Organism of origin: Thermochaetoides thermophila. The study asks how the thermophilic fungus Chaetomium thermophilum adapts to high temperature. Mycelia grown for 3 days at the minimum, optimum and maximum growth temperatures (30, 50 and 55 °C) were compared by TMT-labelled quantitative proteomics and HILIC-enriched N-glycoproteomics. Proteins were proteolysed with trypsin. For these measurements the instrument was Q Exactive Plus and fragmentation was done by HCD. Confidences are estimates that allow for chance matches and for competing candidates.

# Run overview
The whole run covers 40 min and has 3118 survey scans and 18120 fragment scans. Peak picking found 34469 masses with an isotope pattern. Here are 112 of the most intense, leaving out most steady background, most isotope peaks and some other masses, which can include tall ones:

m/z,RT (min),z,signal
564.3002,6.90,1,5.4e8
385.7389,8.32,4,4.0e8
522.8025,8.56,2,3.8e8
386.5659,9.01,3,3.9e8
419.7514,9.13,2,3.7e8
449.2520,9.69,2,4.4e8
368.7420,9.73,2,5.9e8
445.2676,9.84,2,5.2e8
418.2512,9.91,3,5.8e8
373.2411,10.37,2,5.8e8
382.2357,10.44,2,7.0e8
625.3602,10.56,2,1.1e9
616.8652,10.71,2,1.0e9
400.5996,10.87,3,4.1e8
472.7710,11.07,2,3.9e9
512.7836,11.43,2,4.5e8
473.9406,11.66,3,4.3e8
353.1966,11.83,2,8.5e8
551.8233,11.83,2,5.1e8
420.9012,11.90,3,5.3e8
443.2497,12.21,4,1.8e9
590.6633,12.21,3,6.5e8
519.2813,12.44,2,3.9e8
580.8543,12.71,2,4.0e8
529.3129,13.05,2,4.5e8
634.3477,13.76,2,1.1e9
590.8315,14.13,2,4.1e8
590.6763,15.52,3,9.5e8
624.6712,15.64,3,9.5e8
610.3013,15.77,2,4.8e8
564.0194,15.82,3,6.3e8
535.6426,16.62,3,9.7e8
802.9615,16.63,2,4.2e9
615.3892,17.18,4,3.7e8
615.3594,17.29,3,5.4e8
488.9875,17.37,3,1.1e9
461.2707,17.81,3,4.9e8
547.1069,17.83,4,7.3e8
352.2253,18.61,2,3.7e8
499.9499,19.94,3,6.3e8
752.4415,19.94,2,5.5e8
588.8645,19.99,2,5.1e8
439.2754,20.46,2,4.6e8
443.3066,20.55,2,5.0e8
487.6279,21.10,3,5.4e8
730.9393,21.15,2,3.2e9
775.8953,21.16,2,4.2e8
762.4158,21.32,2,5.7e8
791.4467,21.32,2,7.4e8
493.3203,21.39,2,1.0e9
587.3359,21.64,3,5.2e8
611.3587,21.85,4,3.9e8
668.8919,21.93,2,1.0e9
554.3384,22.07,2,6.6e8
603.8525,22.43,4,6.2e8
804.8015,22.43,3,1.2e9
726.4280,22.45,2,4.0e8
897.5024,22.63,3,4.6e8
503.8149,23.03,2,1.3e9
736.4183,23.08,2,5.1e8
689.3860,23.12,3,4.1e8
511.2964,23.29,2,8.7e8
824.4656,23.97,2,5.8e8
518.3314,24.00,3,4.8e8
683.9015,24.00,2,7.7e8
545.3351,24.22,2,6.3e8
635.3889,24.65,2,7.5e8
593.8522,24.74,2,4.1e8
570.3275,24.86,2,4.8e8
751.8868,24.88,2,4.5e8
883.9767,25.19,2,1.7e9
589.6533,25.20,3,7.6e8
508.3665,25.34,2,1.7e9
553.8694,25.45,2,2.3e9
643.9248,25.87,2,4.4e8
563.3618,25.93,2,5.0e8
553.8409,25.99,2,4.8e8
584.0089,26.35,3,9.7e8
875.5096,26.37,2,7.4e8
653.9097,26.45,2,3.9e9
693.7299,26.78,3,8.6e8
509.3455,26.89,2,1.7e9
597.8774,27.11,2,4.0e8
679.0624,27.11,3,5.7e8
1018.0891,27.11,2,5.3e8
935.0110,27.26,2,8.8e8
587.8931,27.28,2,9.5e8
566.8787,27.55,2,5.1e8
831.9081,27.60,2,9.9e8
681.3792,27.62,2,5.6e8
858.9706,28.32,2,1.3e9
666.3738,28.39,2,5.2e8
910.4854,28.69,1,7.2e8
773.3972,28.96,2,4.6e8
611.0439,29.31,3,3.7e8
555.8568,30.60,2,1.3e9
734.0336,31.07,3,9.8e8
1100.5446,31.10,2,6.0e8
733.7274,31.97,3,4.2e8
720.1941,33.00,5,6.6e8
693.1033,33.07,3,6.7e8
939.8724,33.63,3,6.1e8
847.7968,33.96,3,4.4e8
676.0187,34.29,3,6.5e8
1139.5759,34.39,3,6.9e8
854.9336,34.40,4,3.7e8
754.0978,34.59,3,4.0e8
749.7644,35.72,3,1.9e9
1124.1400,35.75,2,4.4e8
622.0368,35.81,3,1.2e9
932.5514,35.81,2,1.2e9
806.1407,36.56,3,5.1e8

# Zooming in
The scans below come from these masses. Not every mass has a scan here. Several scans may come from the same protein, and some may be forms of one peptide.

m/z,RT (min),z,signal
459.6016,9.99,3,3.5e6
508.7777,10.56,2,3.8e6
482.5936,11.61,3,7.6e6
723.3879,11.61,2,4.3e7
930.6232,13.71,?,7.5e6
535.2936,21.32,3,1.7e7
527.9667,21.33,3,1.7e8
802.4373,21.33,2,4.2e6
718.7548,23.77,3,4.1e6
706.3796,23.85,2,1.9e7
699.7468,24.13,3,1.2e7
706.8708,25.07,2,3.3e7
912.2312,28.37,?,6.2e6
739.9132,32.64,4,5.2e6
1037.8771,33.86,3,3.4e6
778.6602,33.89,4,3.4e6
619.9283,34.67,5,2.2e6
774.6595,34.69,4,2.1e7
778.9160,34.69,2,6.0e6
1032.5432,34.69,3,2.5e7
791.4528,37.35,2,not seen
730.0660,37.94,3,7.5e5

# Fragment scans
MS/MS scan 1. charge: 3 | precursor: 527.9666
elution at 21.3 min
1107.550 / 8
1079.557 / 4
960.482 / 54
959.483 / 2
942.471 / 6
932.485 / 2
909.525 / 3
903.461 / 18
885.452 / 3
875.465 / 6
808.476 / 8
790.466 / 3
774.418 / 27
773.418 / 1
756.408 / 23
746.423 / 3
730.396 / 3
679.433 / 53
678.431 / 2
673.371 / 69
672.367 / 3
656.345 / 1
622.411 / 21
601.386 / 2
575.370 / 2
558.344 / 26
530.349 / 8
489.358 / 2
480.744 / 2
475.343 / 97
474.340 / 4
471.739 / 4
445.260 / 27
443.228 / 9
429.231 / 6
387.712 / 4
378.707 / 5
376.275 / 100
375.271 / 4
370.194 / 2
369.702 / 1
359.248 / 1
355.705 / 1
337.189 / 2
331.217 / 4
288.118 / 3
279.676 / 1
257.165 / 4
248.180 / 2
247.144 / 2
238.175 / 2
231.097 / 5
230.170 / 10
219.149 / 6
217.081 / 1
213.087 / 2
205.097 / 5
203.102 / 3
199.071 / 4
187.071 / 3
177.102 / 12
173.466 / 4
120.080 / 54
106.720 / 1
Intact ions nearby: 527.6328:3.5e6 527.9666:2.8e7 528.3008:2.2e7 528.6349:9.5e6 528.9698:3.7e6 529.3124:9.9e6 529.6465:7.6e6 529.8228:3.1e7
Peak annotations:
120.080,imm. F
177.102,internal-GF-28
187.071,internal-EG
199.071,internal-DT-18
203.102,internal-TE-28
205.097,internal-GF
213.087,internal-TE-18
217.081,internal-DT
219.149,internal-FV-28
230.170,cleaved tag
231.097,internal-TE
238.175,y2^2
247.144,internal-FV
288.118,internal-TEG
331.217,b1
359.248,y1-17
376.275,y1
445.260,b2
475.343,y2
530.349,a3
558.344,b3
622.411,y3
656.345,b4-17
673.371,b4
679.433,y4
746.423,a5
756.408,b5-18
774.418,b5
790.466,y5-18
808.476,y5
875.465,a6
885.452,b6-18
903.461,b6
909.525,y6
932.485,a7
942.471,b7-18
960.482,b7
1079.557,a8
1107.550,b8
Best match: (+229.16)-TNLDTEGFVK(+229.16) - high
From: Dihydrolipoamide dehydrogenase (CTHT_0048590, G0SB20, Chaetomium thermophilum)

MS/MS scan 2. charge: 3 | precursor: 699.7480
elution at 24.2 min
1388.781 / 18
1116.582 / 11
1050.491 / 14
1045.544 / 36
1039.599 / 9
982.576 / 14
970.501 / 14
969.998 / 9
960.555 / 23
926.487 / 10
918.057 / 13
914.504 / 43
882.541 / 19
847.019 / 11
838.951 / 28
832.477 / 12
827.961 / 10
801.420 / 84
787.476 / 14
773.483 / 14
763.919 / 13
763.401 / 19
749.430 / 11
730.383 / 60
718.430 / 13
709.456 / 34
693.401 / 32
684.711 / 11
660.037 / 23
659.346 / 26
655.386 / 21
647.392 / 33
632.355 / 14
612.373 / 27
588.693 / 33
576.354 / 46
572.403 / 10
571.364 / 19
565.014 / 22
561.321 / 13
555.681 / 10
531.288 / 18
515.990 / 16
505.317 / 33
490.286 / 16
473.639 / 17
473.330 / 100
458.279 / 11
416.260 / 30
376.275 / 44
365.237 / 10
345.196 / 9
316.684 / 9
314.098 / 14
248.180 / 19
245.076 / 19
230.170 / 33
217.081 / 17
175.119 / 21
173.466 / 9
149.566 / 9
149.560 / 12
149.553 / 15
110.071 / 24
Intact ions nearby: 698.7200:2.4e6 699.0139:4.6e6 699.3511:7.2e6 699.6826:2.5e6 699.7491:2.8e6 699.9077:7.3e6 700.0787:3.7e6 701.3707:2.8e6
Peak annotations:
110.071,imm. H
230.170,cleaved tag
376.275,y1
473.330,y2
572.403,y3
709.456,y4
960.555,b8
1388.781,b12
Best match: (+229.16)-TIISSTGALSLDHVPK(+229.16) - fairly high
From: Dihydrolipoamide dehydrogenase (CTHT_0048590, G0SB20, Chaetomium thermophilum)

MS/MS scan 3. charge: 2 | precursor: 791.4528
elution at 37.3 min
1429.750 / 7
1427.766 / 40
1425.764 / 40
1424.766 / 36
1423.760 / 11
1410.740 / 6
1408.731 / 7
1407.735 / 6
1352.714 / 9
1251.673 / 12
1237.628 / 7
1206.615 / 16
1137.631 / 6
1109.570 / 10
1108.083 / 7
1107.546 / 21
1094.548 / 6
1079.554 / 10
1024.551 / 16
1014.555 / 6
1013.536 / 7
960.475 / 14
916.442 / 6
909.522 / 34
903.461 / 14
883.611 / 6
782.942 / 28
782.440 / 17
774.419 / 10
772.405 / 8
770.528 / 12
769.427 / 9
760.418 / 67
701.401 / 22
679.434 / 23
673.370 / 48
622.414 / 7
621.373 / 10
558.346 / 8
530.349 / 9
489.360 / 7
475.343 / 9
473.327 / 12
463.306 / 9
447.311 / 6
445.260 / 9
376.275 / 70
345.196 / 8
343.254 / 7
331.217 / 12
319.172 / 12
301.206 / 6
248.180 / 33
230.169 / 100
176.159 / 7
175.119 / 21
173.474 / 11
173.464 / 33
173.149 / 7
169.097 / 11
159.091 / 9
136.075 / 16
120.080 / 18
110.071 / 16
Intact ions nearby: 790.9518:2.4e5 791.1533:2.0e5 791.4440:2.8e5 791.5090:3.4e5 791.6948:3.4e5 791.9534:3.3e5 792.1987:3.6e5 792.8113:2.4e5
Same neutral mass as scan 1, in a different charge state, but 16 min later. The peaks in common include that scan's b6, b7, b8, y1, y2, y3, y4 and y6.
Peak annotations:
120.080,imm. F
230.169,cleaved tag
331.217,b1
376.275,y1
445.260,b2
475.343,y2
530.349,a3
558.346,b3
622.414,y3
673.370,b4
679.434,y4
774.419,b5
782.440,precursor-18^2
782.942,precursor-18^2 13C
903.461,b6
909.522,y6
960.475,b7
1024.551,y7
1079.554,a8
1107.546,b8
1137.631,y8
1206.615,b9
1251.673,y9
Best match: (+229.16)-TNLDTEGFVK(+229.16) - fairly high
From: Dihydrolipoamide dehydrogenase (CTHT_0048590, G0SB20, Chaetomium thermophilum)

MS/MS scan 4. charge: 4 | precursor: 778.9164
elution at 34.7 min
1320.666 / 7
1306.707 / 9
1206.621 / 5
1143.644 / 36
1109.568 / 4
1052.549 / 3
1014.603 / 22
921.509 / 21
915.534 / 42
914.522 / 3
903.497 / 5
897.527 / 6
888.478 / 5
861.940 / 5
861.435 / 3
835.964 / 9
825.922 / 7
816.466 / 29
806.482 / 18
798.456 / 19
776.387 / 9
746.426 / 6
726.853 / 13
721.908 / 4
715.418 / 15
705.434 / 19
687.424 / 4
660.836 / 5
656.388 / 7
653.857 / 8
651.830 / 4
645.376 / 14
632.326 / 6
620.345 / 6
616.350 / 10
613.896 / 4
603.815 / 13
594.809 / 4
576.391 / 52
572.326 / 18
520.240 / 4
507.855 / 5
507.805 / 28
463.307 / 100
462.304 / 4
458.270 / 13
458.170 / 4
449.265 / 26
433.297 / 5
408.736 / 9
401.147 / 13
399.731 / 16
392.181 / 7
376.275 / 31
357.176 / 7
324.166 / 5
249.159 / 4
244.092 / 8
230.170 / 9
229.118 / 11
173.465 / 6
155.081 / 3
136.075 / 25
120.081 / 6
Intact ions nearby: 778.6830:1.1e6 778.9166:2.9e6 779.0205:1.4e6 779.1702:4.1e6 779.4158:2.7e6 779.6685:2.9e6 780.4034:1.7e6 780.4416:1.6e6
Peak annotations:
136.075,imm. Y
229.118,internal-EV
230.170,cleaved tag
244.092,internal-DQ
357.176,internal-LDQ
376.275,y1
392.181,internal-VEY
463.307,y2
520.240,internal-YLDQ
576.391,y3
616.350,b4
687.424,y4-18
705.434,y4
715.418,b5
798.456,b6-18
806.482,y5
816.466,b6
897.527,b7-18
903.497,y6-18
915.534,b7
921.509,y6
1014.603,b8
1052.549,y7
1109.568,y8
1143.644,b9
1306.707,b10
Best match: (+229.16)-LGSEVTVVEYLDQIGGP(+15.99)GMDTEISK(+229.16) via the M+1 peak - low or (+229.16)-LGSEVTVVEYLDQIGGPGM(+15.99)DTEISK(+229.16) via the M+1 peak - low
From: Dihydrolipoamide dehydrogenase (CTHT_0048590, G0SB20, Chaetomium thermophilum)

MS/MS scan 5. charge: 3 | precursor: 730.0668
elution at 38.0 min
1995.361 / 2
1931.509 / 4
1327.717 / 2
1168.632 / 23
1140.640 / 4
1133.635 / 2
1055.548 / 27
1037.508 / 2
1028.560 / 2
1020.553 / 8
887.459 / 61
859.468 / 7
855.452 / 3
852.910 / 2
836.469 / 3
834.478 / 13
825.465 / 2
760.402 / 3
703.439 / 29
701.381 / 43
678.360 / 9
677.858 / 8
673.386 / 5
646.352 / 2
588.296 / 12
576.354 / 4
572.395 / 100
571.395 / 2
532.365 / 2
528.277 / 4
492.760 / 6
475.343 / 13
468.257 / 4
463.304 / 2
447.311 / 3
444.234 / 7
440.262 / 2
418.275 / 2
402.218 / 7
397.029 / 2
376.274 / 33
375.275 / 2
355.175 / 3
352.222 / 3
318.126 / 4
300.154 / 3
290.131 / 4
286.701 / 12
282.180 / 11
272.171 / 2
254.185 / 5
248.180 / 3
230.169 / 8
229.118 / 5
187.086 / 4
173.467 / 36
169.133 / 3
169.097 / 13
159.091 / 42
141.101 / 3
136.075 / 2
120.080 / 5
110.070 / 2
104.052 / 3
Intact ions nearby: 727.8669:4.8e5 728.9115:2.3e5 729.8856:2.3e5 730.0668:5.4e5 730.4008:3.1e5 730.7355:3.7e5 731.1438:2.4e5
Peak annotations:
104.052,imm. M
141.101,internal-PA-28
159.091,imm. W
169.097,internal-PA
230.169,cleaved tag
282.180,internal-PAI
286.701,y3^2
290.131,internal-WM-28
318.126,internal-WM
352.222,y4^2
355.175,internal-WPA
376.274,y1
402.218,b2
468.257,internal-LWPA
475.343,y2
572.395,y3
588.296,b3
673.386,a4
701.381,b4
703.439,y4
834.478,y5
859.468,a5
887.459,b5
1020.553,y6
1055.548,b7
1133.635,y7
1140.640,a8
1168.632,b8
Best match: (+229.16)-GDWLWPAIWMMPVK(+229.16) - high
From: Hydrolase-like protein (CTHT_0010860, G0S0Q4, Chaetomium thermophilum)

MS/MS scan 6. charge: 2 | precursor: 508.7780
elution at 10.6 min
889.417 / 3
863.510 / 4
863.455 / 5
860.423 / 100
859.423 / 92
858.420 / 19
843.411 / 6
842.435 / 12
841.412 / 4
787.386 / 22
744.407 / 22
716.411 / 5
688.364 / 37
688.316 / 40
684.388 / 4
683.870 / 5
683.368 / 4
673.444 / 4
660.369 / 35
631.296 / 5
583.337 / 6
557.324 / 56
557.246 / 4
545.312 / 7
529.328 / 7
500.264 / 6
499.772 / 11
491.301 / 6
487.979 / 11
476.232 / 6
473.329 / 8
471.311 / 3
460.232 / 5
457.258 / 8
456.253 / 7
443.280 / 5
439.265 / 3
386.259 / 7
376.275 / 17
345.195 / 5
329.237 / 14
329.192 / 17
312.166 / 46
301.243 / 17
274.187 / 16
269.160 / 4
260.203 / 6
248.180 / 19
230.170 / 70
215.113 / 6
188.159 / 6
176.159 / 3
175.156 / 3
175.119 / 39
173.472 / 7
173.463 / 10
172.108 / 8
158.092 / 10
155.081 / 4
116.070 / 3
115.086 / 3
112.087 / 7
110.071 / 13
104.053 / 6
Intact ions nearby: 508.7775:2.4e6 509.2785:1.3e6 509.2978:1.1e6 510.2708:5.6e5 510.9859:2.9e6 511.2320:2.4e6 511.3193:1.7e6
Peak annotations:
104.053,imm. M
112.087,imm. R-17
158.092,y1-17
175.119,y1
215.113,y2-17
230.170,cleaved tag
301.243,a1
312.166,y3-17
329.192,y3
329.237,b1
386.259,b2
443.280,b3
460.232,y4
499.772,precursor-18^2
500.264,precursor-17^2
529.328,a4
557.246,y5-17
557.324,b4
631.296,y6
660.369,a5
688.316,y7
688.364,b5
842.435,b7
Best match: (+229.16)-VGGNMPGR - high
From: CBM1 domain-containing protein (CTHT_0040730, G0SA22, Chaetomium thermophilum)

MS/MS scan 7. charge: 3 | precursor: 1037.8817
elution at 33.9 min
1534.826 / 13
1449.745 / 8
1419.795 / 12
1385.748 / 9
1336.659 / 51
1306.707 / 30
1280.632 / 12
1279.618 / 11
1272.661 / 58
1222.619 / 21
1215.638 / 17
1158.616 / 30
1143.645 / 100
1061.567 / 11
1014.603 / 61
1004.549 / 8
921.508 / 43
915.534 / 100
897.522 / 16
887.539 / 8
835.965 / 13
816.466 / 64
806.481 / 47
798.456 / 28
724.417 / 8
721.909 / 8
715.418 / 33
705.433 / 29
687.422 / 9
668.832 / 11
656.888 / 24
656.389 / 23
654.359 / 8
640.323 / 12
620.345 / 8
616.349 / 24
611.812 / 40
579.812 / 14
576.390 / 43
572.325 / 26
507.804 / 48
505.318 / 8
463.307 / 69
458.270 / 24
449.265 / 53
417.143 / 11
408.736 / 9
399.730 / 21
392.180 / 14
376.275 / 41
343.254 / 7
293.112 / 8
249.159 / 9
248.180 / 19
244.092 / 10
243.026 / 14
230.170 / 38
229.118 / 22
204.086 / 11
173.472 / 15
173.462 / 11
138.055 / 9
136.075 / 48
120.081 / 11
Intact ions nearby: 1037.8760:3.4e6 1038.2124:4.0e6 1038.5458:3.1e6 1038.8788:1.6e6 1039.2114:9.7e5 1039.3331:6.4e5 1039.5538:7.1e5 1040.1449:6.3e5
Peak annotations:
136.075,imm. Y
229.118,internal-EV
230.170,cleaved tag
244.092,internal-DQ
293.112,internal-EY
343.254,b1
376.275,y1
392.180,internal-VEY
417.143,internal-PGM(+15.99)D
463.307,y2
576.390,y3
579.812,y9-64^2
611.812,y9^2
616.349,b4
640.323,y10^2
668.832,y11^2
687.422,y4-18
705.433,y4
715.418,b5
798.456,b6-18
806.481,y5
816.466,b6
887.539,a7
897.522,b7-18
915.534,b7
921.508,y6
1004.549,y7-64
1014.603,b8
1061.567,y8-64
1143.645,b9
1158.616,y9-64
1215.638,y10-64
1222.619,y9
1272.661,y11-64
1306.707,b10
1336.659,y11
1385.748,y12-64
1419.795,b11
1449.745,y12
1534.826,b12
Best match: (+229.16)-LGSEVTVVEYLDQIGGPGM(+15.99)DTEISK(+229.16) - fairly high
From: Dihydrolipoamide dehydrogenase (CTHT_0048590, G0SB20, Chaetomium thermophilum)

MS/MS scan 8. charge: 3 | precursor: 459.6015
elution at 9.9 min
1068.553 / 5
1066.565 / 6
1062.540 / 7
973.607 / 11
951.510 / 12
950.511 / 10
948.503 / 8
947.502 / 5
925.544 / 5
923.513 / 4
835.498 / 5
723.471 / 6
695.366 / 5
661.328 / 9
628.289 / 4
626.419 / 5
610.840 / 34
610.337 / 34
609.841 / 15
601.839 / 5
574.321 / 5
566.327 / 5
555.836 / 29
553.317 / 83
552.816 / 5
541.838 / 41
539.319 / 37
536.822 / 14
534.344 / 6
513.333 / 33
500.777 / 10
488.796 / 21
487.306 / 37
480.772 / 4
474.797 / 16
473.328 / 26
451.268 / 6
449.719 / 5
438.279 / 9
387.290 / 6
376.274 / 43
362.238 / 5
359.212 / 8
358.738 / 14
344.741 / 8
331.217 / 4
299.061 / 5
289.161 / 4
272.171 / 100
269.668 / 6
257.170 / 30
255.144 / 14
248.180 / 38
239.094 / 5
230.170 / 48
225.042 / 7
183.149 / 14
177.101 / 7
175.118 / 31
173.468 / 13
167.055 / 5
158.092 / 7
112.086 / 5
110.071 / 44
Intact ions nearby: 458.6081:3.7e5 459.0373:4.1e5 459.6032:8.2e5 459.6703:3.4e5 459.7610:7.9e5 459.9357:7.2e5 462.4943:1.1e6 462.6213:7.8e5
Peak annotations:
112.086,imm. R-17
158.092,y1-17
175.118,y1
230.170,cleaved tag
255.144,y2-17
272.171,y2
331.217,a1
358.738,b2^2
359.212,b1
488.796,b4^2
553.317,b5^2
601.839,b6^2
661.328,y5
Best match: (+229.16)-EK(+229.16)PYEPR - medium
From: Autophagy-related protein 13 (CTHT_0042310, G0SAH5, Chaetomium thermophilum), if the peptide is right

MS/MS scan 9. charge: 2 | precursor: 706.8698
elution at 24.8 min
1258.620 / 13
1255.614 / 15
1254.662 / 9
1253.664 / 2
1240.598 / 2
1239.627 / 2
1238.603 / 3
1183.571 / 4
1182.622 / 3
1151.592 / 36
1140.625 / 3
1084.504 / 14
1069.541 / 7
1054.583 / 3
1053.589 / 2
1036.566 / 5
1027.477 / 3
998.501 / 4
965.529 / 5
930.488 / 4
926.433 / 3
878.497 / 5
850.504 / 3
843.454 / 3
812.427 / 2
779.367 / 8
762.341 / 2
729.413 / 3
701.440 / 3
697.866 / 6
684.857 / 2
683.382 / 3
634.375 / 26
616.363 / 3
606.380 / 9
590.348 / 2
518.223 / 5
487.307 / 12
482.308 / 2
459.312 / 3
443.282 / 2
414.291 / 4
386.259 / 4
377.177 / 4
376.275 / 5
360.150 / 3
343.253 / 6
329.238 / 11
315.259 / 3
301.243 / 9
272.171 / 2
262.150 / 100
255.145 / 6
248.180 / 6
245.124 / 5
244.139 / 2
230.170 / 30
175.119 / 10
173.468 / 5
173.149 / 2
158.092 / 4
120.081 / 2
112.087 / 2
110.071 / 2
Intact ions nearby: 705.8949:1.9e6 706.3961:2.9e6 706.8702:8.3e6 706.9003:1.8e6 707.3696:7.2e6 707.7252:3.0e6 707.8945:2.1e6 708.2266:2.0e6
Peak annotations:
112.087,imm. R-17
120.081,imm. F
158.092,y1-17
175.119,y1
230.170,cleaved tag
244.139,y2-18
245.124,y2-17
262.150,y2
301.243,a1
329.238,b1
360.150,y3-17
377.177,y3
386.259,b2
459.312,a3
487.307,b3
518.223,y5-17
606.380,a4
616.363,b4-18
634.375,b4
697.866,precursor-18^2
762.341,y7-17
779.367,y7
850.504,a6
878.497,b6
926.433,y8
965.529,b7
1027.477,y9
1036.566,b8
1084.504,y10
1151.592,b9
Best match: (+229.16)-VGTFPFSAN(+0.98)SR - high
From: Dihydrolipoamide dehydrogenase (CTHT_0048590, G0SB20, Chaetomium thermophilum)

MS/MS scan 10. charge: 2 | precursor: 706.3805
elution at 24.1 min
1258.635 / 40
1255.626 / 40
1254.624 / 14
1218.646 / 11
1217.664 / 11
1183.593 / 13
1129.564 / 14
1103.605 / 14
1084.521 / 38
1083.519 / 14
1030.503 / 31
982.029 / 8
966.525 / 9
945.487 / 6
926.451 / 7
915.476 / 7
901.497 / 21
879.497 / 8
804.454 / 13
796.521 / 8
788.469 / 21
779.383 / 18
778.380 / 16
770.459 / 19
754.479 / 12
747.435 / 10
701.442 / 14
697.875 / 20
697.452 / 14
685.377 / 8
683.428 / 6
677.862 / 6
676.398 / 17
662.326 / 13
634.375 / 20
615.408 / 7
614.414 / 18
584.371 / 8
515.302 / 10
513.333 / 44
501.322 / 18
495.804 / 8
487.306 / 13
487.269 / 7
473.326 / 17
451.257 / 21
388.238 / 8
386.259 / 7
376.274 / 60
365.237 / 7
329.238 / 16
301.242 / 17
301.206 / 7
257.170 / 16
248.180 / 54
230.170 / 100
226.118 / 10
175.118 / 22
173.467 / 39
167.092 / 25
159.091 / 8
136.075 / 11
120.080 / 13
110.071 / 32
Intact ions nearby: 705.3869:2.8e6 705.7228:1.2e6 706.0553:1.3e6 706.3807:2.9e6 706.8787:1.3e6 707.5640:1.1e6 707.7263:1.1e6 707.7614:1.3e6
Against scan 9, the neutral mass is about 0.98 Da lighter. Recurring here: that scan's b1, b2, b3, b4 and y1. Moved by the same mass: that scan's y7 to 778.380, y10 to 1083.519.
Peak annotations:
120.080,imm. F
175.118,y1
230.170,cleaved tag
301.242,a1
329.238,b1
386.259,b2
487.306,b3
634.375,b4
778.380,y7
1083.519,y10
Best match: (+229.16)-VGTFPFSANSR - fairly high
From: Dihydrolipoamide dehydrogenase (CTHT_0048590, G0SB20, Chaetomium thermophilum)

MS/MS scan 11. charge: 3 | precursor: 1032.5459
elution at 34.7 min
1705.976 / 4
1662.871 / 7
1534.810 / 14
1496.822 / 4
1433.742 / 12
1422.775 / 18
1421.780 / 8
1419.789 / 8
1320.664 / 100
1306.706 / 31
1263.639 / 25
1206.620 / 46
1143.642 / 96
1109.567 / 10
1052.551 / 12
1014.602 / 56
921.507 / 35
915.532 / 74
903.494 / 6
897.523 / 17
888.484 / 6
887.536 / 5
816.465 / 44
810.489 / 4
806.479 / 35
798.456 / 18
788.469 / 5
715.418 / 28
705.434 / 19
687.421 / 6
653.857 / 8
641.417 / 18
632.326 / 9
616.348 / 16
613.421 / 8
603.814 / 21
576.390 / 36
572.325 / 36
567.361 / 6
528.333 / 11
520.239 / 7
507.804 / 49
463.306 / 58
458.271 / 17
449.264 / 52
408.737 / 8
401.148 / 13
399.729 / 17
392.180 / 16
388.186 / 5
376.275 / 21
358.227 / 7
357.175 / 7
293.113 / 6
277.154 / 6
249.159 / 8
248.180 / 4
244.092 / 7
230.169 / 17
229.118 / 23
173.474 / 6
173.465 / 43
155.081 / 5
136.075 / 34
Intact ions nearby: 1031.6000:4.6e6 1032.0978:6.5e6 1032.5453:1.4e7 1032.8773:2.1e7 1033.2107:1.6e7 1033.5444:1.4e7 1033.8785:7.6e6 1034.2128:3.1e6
Against scan 7, the neutral mass is about 16.01 Da lighter. Shared peaks include scan 7's b11, b12, y1, y2, y3, y4, y5 and y6. Shifted by that mass, divided by the ion's charge: that scan's y9 to 1206.620, y9^2 to 603.814, y10^2 to 632.326, y11 to 1320.664, y12 to 1433.742.
Peak annotations:
136.075,imm. Y
155.081,internal-GP
229.118,internal-EV
230.169,cleaved tag
244.092,internal-DQ
249.159,internal-YL-28
277.154,internal-YL
293.113,internal-EY
357.175,internal-LDQ
376.275,y1
392.180,internal-VEY
401.148,internal-PGMD
463.306,y2
520.239,internal-YLDQ
576.390,y3
603.814,y9^2
616.348,b4
632.326,y10^2
687.421,y4-18
705.434,y4
715.418,b5
788.469,y5-18
798.456,b6-18
806.479,y5
816.465,b6
887.536,a7
897.523,b7-18
903.494,y6-18
915.532,b7
921.507,y6
1014.602,b8
1052.551,y7
1109.567,y8
1143.642,b9
1206.620,y9
1263.639,y10
1306.706,b10
1320.664,y11
1419.789,b11
1433.742,y12
1534.810,b12
1662.871,b13
Best match: (+229.16)-LGSEVTVVEYLDQIGGPGMDTEISK(+229.16) - high
From: Dihydrolipoamide dehydrogenase (CTHT_0048590, G0SB20, Chaetomium thermophilum)
Apparently also in the isolation window: (+229.16)-QLGLPWITDIEPVVPR [z=2] - b3 528.333, y5 567.361, b4 641.417, y12 1421.780

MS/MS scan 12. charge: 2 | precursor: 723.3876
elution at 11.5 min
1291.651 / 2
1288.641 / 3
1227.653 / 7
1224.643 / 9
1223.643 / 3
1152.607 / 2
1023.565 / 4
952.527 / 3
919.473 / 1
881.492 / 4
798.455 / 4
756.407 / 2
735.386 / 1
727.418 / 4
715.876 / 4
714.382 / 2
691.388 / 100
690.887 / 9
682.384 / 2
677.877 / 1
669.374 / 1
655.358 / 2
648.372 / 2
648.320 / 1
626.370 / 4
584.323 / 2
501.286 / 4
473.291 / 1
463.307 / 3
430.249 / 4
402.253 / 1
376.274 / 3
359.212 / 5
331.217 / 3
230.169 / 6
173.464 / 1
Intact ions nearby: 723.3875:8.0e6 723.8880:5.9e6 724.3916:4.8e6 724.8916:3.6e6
Peak annotations:
230.169,cleaved tag
331.217,a1
359.212,b1
376.274,y1
402.253,a2
430.249,b2
463.307,y2
473.291,a3
501.286,b3
584.323,b4-64
626.370,y3
648.320,b4
655.358,b5-64
691.388,precursor-64^2
714.382,precursor-18^2
727.418,y4
756.407,b6-64
798.455,y5
881.492,y6-64
919.473,b7-64
952.527,y7-64
1023.565,y8-64
Best match: (+229.16)-EAAM(+15.99)ATYSK(+229.16) - high
From: Dihydrolipoamide dehydrogenase (CTHT_0048590, G0SB20, Chaetomium thermophilum)

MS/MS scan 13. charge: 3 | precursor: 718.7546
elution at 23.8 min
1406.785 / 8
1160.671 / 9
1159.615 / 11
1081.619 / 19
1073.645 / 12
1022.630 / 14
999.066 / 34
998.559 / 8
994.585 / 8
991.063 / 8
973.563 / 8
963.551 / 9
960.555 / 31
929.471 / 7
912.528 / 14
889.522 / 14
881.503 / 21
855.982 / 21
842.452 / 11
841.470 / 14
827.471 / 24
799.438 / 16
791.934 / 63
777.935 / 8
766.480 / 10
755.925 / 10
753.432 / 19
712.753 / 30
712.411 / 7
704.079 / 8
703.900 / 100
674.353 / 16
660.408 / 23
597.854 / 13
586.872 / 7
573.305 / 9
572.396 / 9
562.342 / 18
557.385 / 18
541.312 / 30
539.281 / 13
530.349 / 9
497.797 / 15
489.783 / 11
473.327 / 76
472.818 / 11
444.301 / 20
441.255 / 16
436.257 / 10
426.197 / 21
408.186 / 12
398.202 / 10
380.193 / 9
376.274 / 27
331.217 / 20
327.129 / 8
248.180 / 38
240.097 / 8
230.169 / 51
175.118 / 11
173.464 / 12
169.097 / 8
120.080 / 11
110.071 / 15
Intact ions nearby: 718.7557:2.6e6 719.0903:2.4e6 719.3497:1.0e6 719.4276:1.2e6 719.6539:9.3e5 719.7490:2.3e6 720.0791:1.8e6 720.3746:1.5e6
Compared with scan 2, this peptide measures about 57.02 Da heavier. Recurring here: that scan's b8, y1, y2 and y3. Moved by the same mass: that scan's y4 to 766.480.
Peak annotations:
110.071,imm. H
230.169,cleaved tag
331.217,b1
376.274,y1
441.255,y5^2
444.301,b2
473.327,y2
497.797,y6^2
541.312,y7^2
557.385,b3
572.396,y3
597.854,y8^2
703.900,y11-17^2
712.411,y11^2
712.753,precursor-18^3
755.925,y12^2
766.480,y4
791.934,b13^2
799.438,y13^2
841.470,b14^2
855.982,y14^2
881.503,y5
889.522,b7
912.528,y15^2
960.555,b8
994.585,y6
1073.645,b9
1081.619,y7
1160.671,b10
1406.785,y11-17
Best match: (+229.16)-TIISSTGALSLDH(+57.02)VPK(+229.16) - fairly high
From: Dihydrolipoamide dehydrogenase (CTHT_0048590, G0SB20, Chaetomium thermophilum)

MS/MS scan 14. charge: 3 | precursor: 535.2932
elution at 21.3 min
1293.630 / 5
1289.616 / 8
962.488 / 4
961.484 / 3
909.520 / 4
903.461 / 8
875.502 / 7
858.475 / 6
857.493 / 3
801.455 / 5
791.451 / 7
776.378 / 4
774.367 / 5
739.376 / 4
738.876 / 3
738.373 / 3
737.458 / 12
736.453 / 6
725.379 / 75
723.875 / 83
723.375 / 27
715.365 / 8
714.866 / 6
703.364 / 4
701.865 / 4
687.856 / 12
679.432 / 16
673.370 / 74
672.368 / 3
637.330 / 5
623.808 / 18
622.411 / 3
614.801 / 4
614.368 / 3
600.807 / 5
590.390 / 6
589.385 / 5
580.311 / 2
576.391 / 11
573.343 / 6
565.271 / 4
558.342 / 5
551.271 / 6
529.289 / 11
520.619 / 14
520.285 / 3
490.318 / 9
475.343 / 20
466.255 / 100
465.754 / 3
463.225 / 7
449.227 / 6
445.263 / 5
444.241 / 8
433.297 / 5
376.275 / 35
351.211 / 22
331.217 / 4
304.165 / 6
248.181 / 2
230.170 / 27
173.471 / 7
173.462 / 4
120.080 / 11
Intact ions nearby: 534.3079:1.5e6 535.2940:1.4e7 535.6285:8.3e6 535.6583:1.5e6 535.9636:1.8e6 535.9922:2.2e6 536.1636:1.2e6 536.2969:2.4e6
Relative to scan 3, the neutral mass is about 21.97 Da heavier. Recurring here: that scan's b1, b2, b3, b4, y1, y2, y3 and y4.
Peak annotations:
120.080,imm. F
230.170,cleaved tag
304.165,internal-GFV
331.217,b1
376.275,y1
445.263,b2
466.255,y6^2
475.343,y2
529.289,precursor-18^3
558.342,b3
580.311,y8^2
622.411,y3
637.330,y9^2
673.370,b4
679.432,y4
Best match: (+229.16)-TNLDTEGFVK(+229.16) plus a sodium ion in place of a proton (+21.982 Da), site not determined - fairly high
From: Dihydrolipoamide dehydrogenase (CTHT_0048590, G0SB20, Chaetomium thermophilum)

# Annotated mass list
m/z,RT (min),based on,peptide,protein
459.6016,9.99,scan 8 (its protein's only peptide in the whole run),(+229.16)-EK(+229.16)PYEPR (uncertain),"Autophagy-related protein 13 (G0SAH5), if the peptide is right (rests on one peptide)"
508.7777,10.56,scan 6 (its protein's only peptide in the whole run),(+229.16)-VGGNMPGR,CBM1 domain-containing protein (G0SA22) (rests on one peptide)
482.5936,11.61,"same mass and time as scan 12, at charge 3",(+229.16)-EAAM(+15.99)ATYSK(+229.16),CTHT_0048590
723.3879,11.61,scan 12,(+229.16)-EAAM(+15.99)ATYSK(+229.16),CTHT_0048590
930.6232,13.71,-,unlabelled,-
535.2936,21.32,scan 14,"(+229.16)-TNLDTEGFVK(+229.16) and a sodium ion in place of a proton (+21.982 Da), position not fixed by the fragments",CTHT_0048590
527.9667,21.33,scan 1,(+229.16)-TNLDTEGFVK(+229.16),CTHT_0048590
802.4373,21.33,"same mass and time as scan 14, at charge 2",(+229.16)-TNLDTEGFVK(+229.16) with a sodium ion in place of a proton (+21.982 Da); the site is not settled,CTHT_0048590
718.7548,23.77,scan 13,(+229.16)-TIISSTGALSLDH(+57.02)VPK(+229.16),CTHT_0048590
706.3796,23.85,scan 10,(+229.16)-VGTFPFSANSR,CTHT_0048590
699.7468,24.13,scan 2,(+229.16)-TIISSTGALSLDHVPK(+229.16),CTHT_0048590
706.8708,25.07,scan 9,(+229.16)-VGTFPFSAN(+0.98)SR,CTHT_0048590
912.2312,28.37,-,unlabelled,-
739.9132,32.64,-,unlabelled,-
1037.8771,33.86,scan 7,(+229.16)-LGSEVTVVEYLDQIGGPGM(+15.99)DTEISK(+229.16),CTHT_0048590
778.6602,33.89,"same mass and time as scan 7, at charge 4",(+229.16)-LGSEVTVVEYLDQIGGPGM(+15.99)DTEISK(+229.16),CTHT_0048590
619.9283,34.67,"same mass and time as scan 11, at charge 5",(+229.16)-LGSEVTVVEYLDQIGGPGMDTEISK(+229.16),CTHT_0048590
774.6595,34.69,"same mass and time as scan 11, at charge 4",(+229.16)-LGSEVTVVEYLDQIGGPGMDTEISK(+229.16),CTHT_0048590
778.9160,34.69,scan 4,(+229.16)-LGSEVTVVEYLDQIGGP(+15.99)GMDTEISK(+229.16) via the M+1 peak (site uncertain),CTHT_0048590
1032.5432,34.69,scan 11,(+229.16)-LGSEVTVVEYLDQIGGPGMDTEISK(+229.16),CTHT_0048590
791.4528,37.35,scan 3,(+229.16)-TNLDTEGFVK(+229.16),CTHT_0048590
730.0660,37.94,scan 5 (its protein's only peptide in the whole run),(+229.16)-GDWLWPAIWMMPVK(+229.16),Hydrolase-like protein (G0S0Q4) (rests on one peptide)

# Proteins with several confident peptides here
- Scans 1, 2, 3, 4, 7, 9, 10, 11, 12, 13 and 14: 5 peptides of Dihydrolipoamide dehydrogenase (CTHT_0048590, G0SB20, Chaetomium thermophilum). These scans cover residues 196-211, 232-256, 414-424, 427-436 and 492-500 of its 504 residues.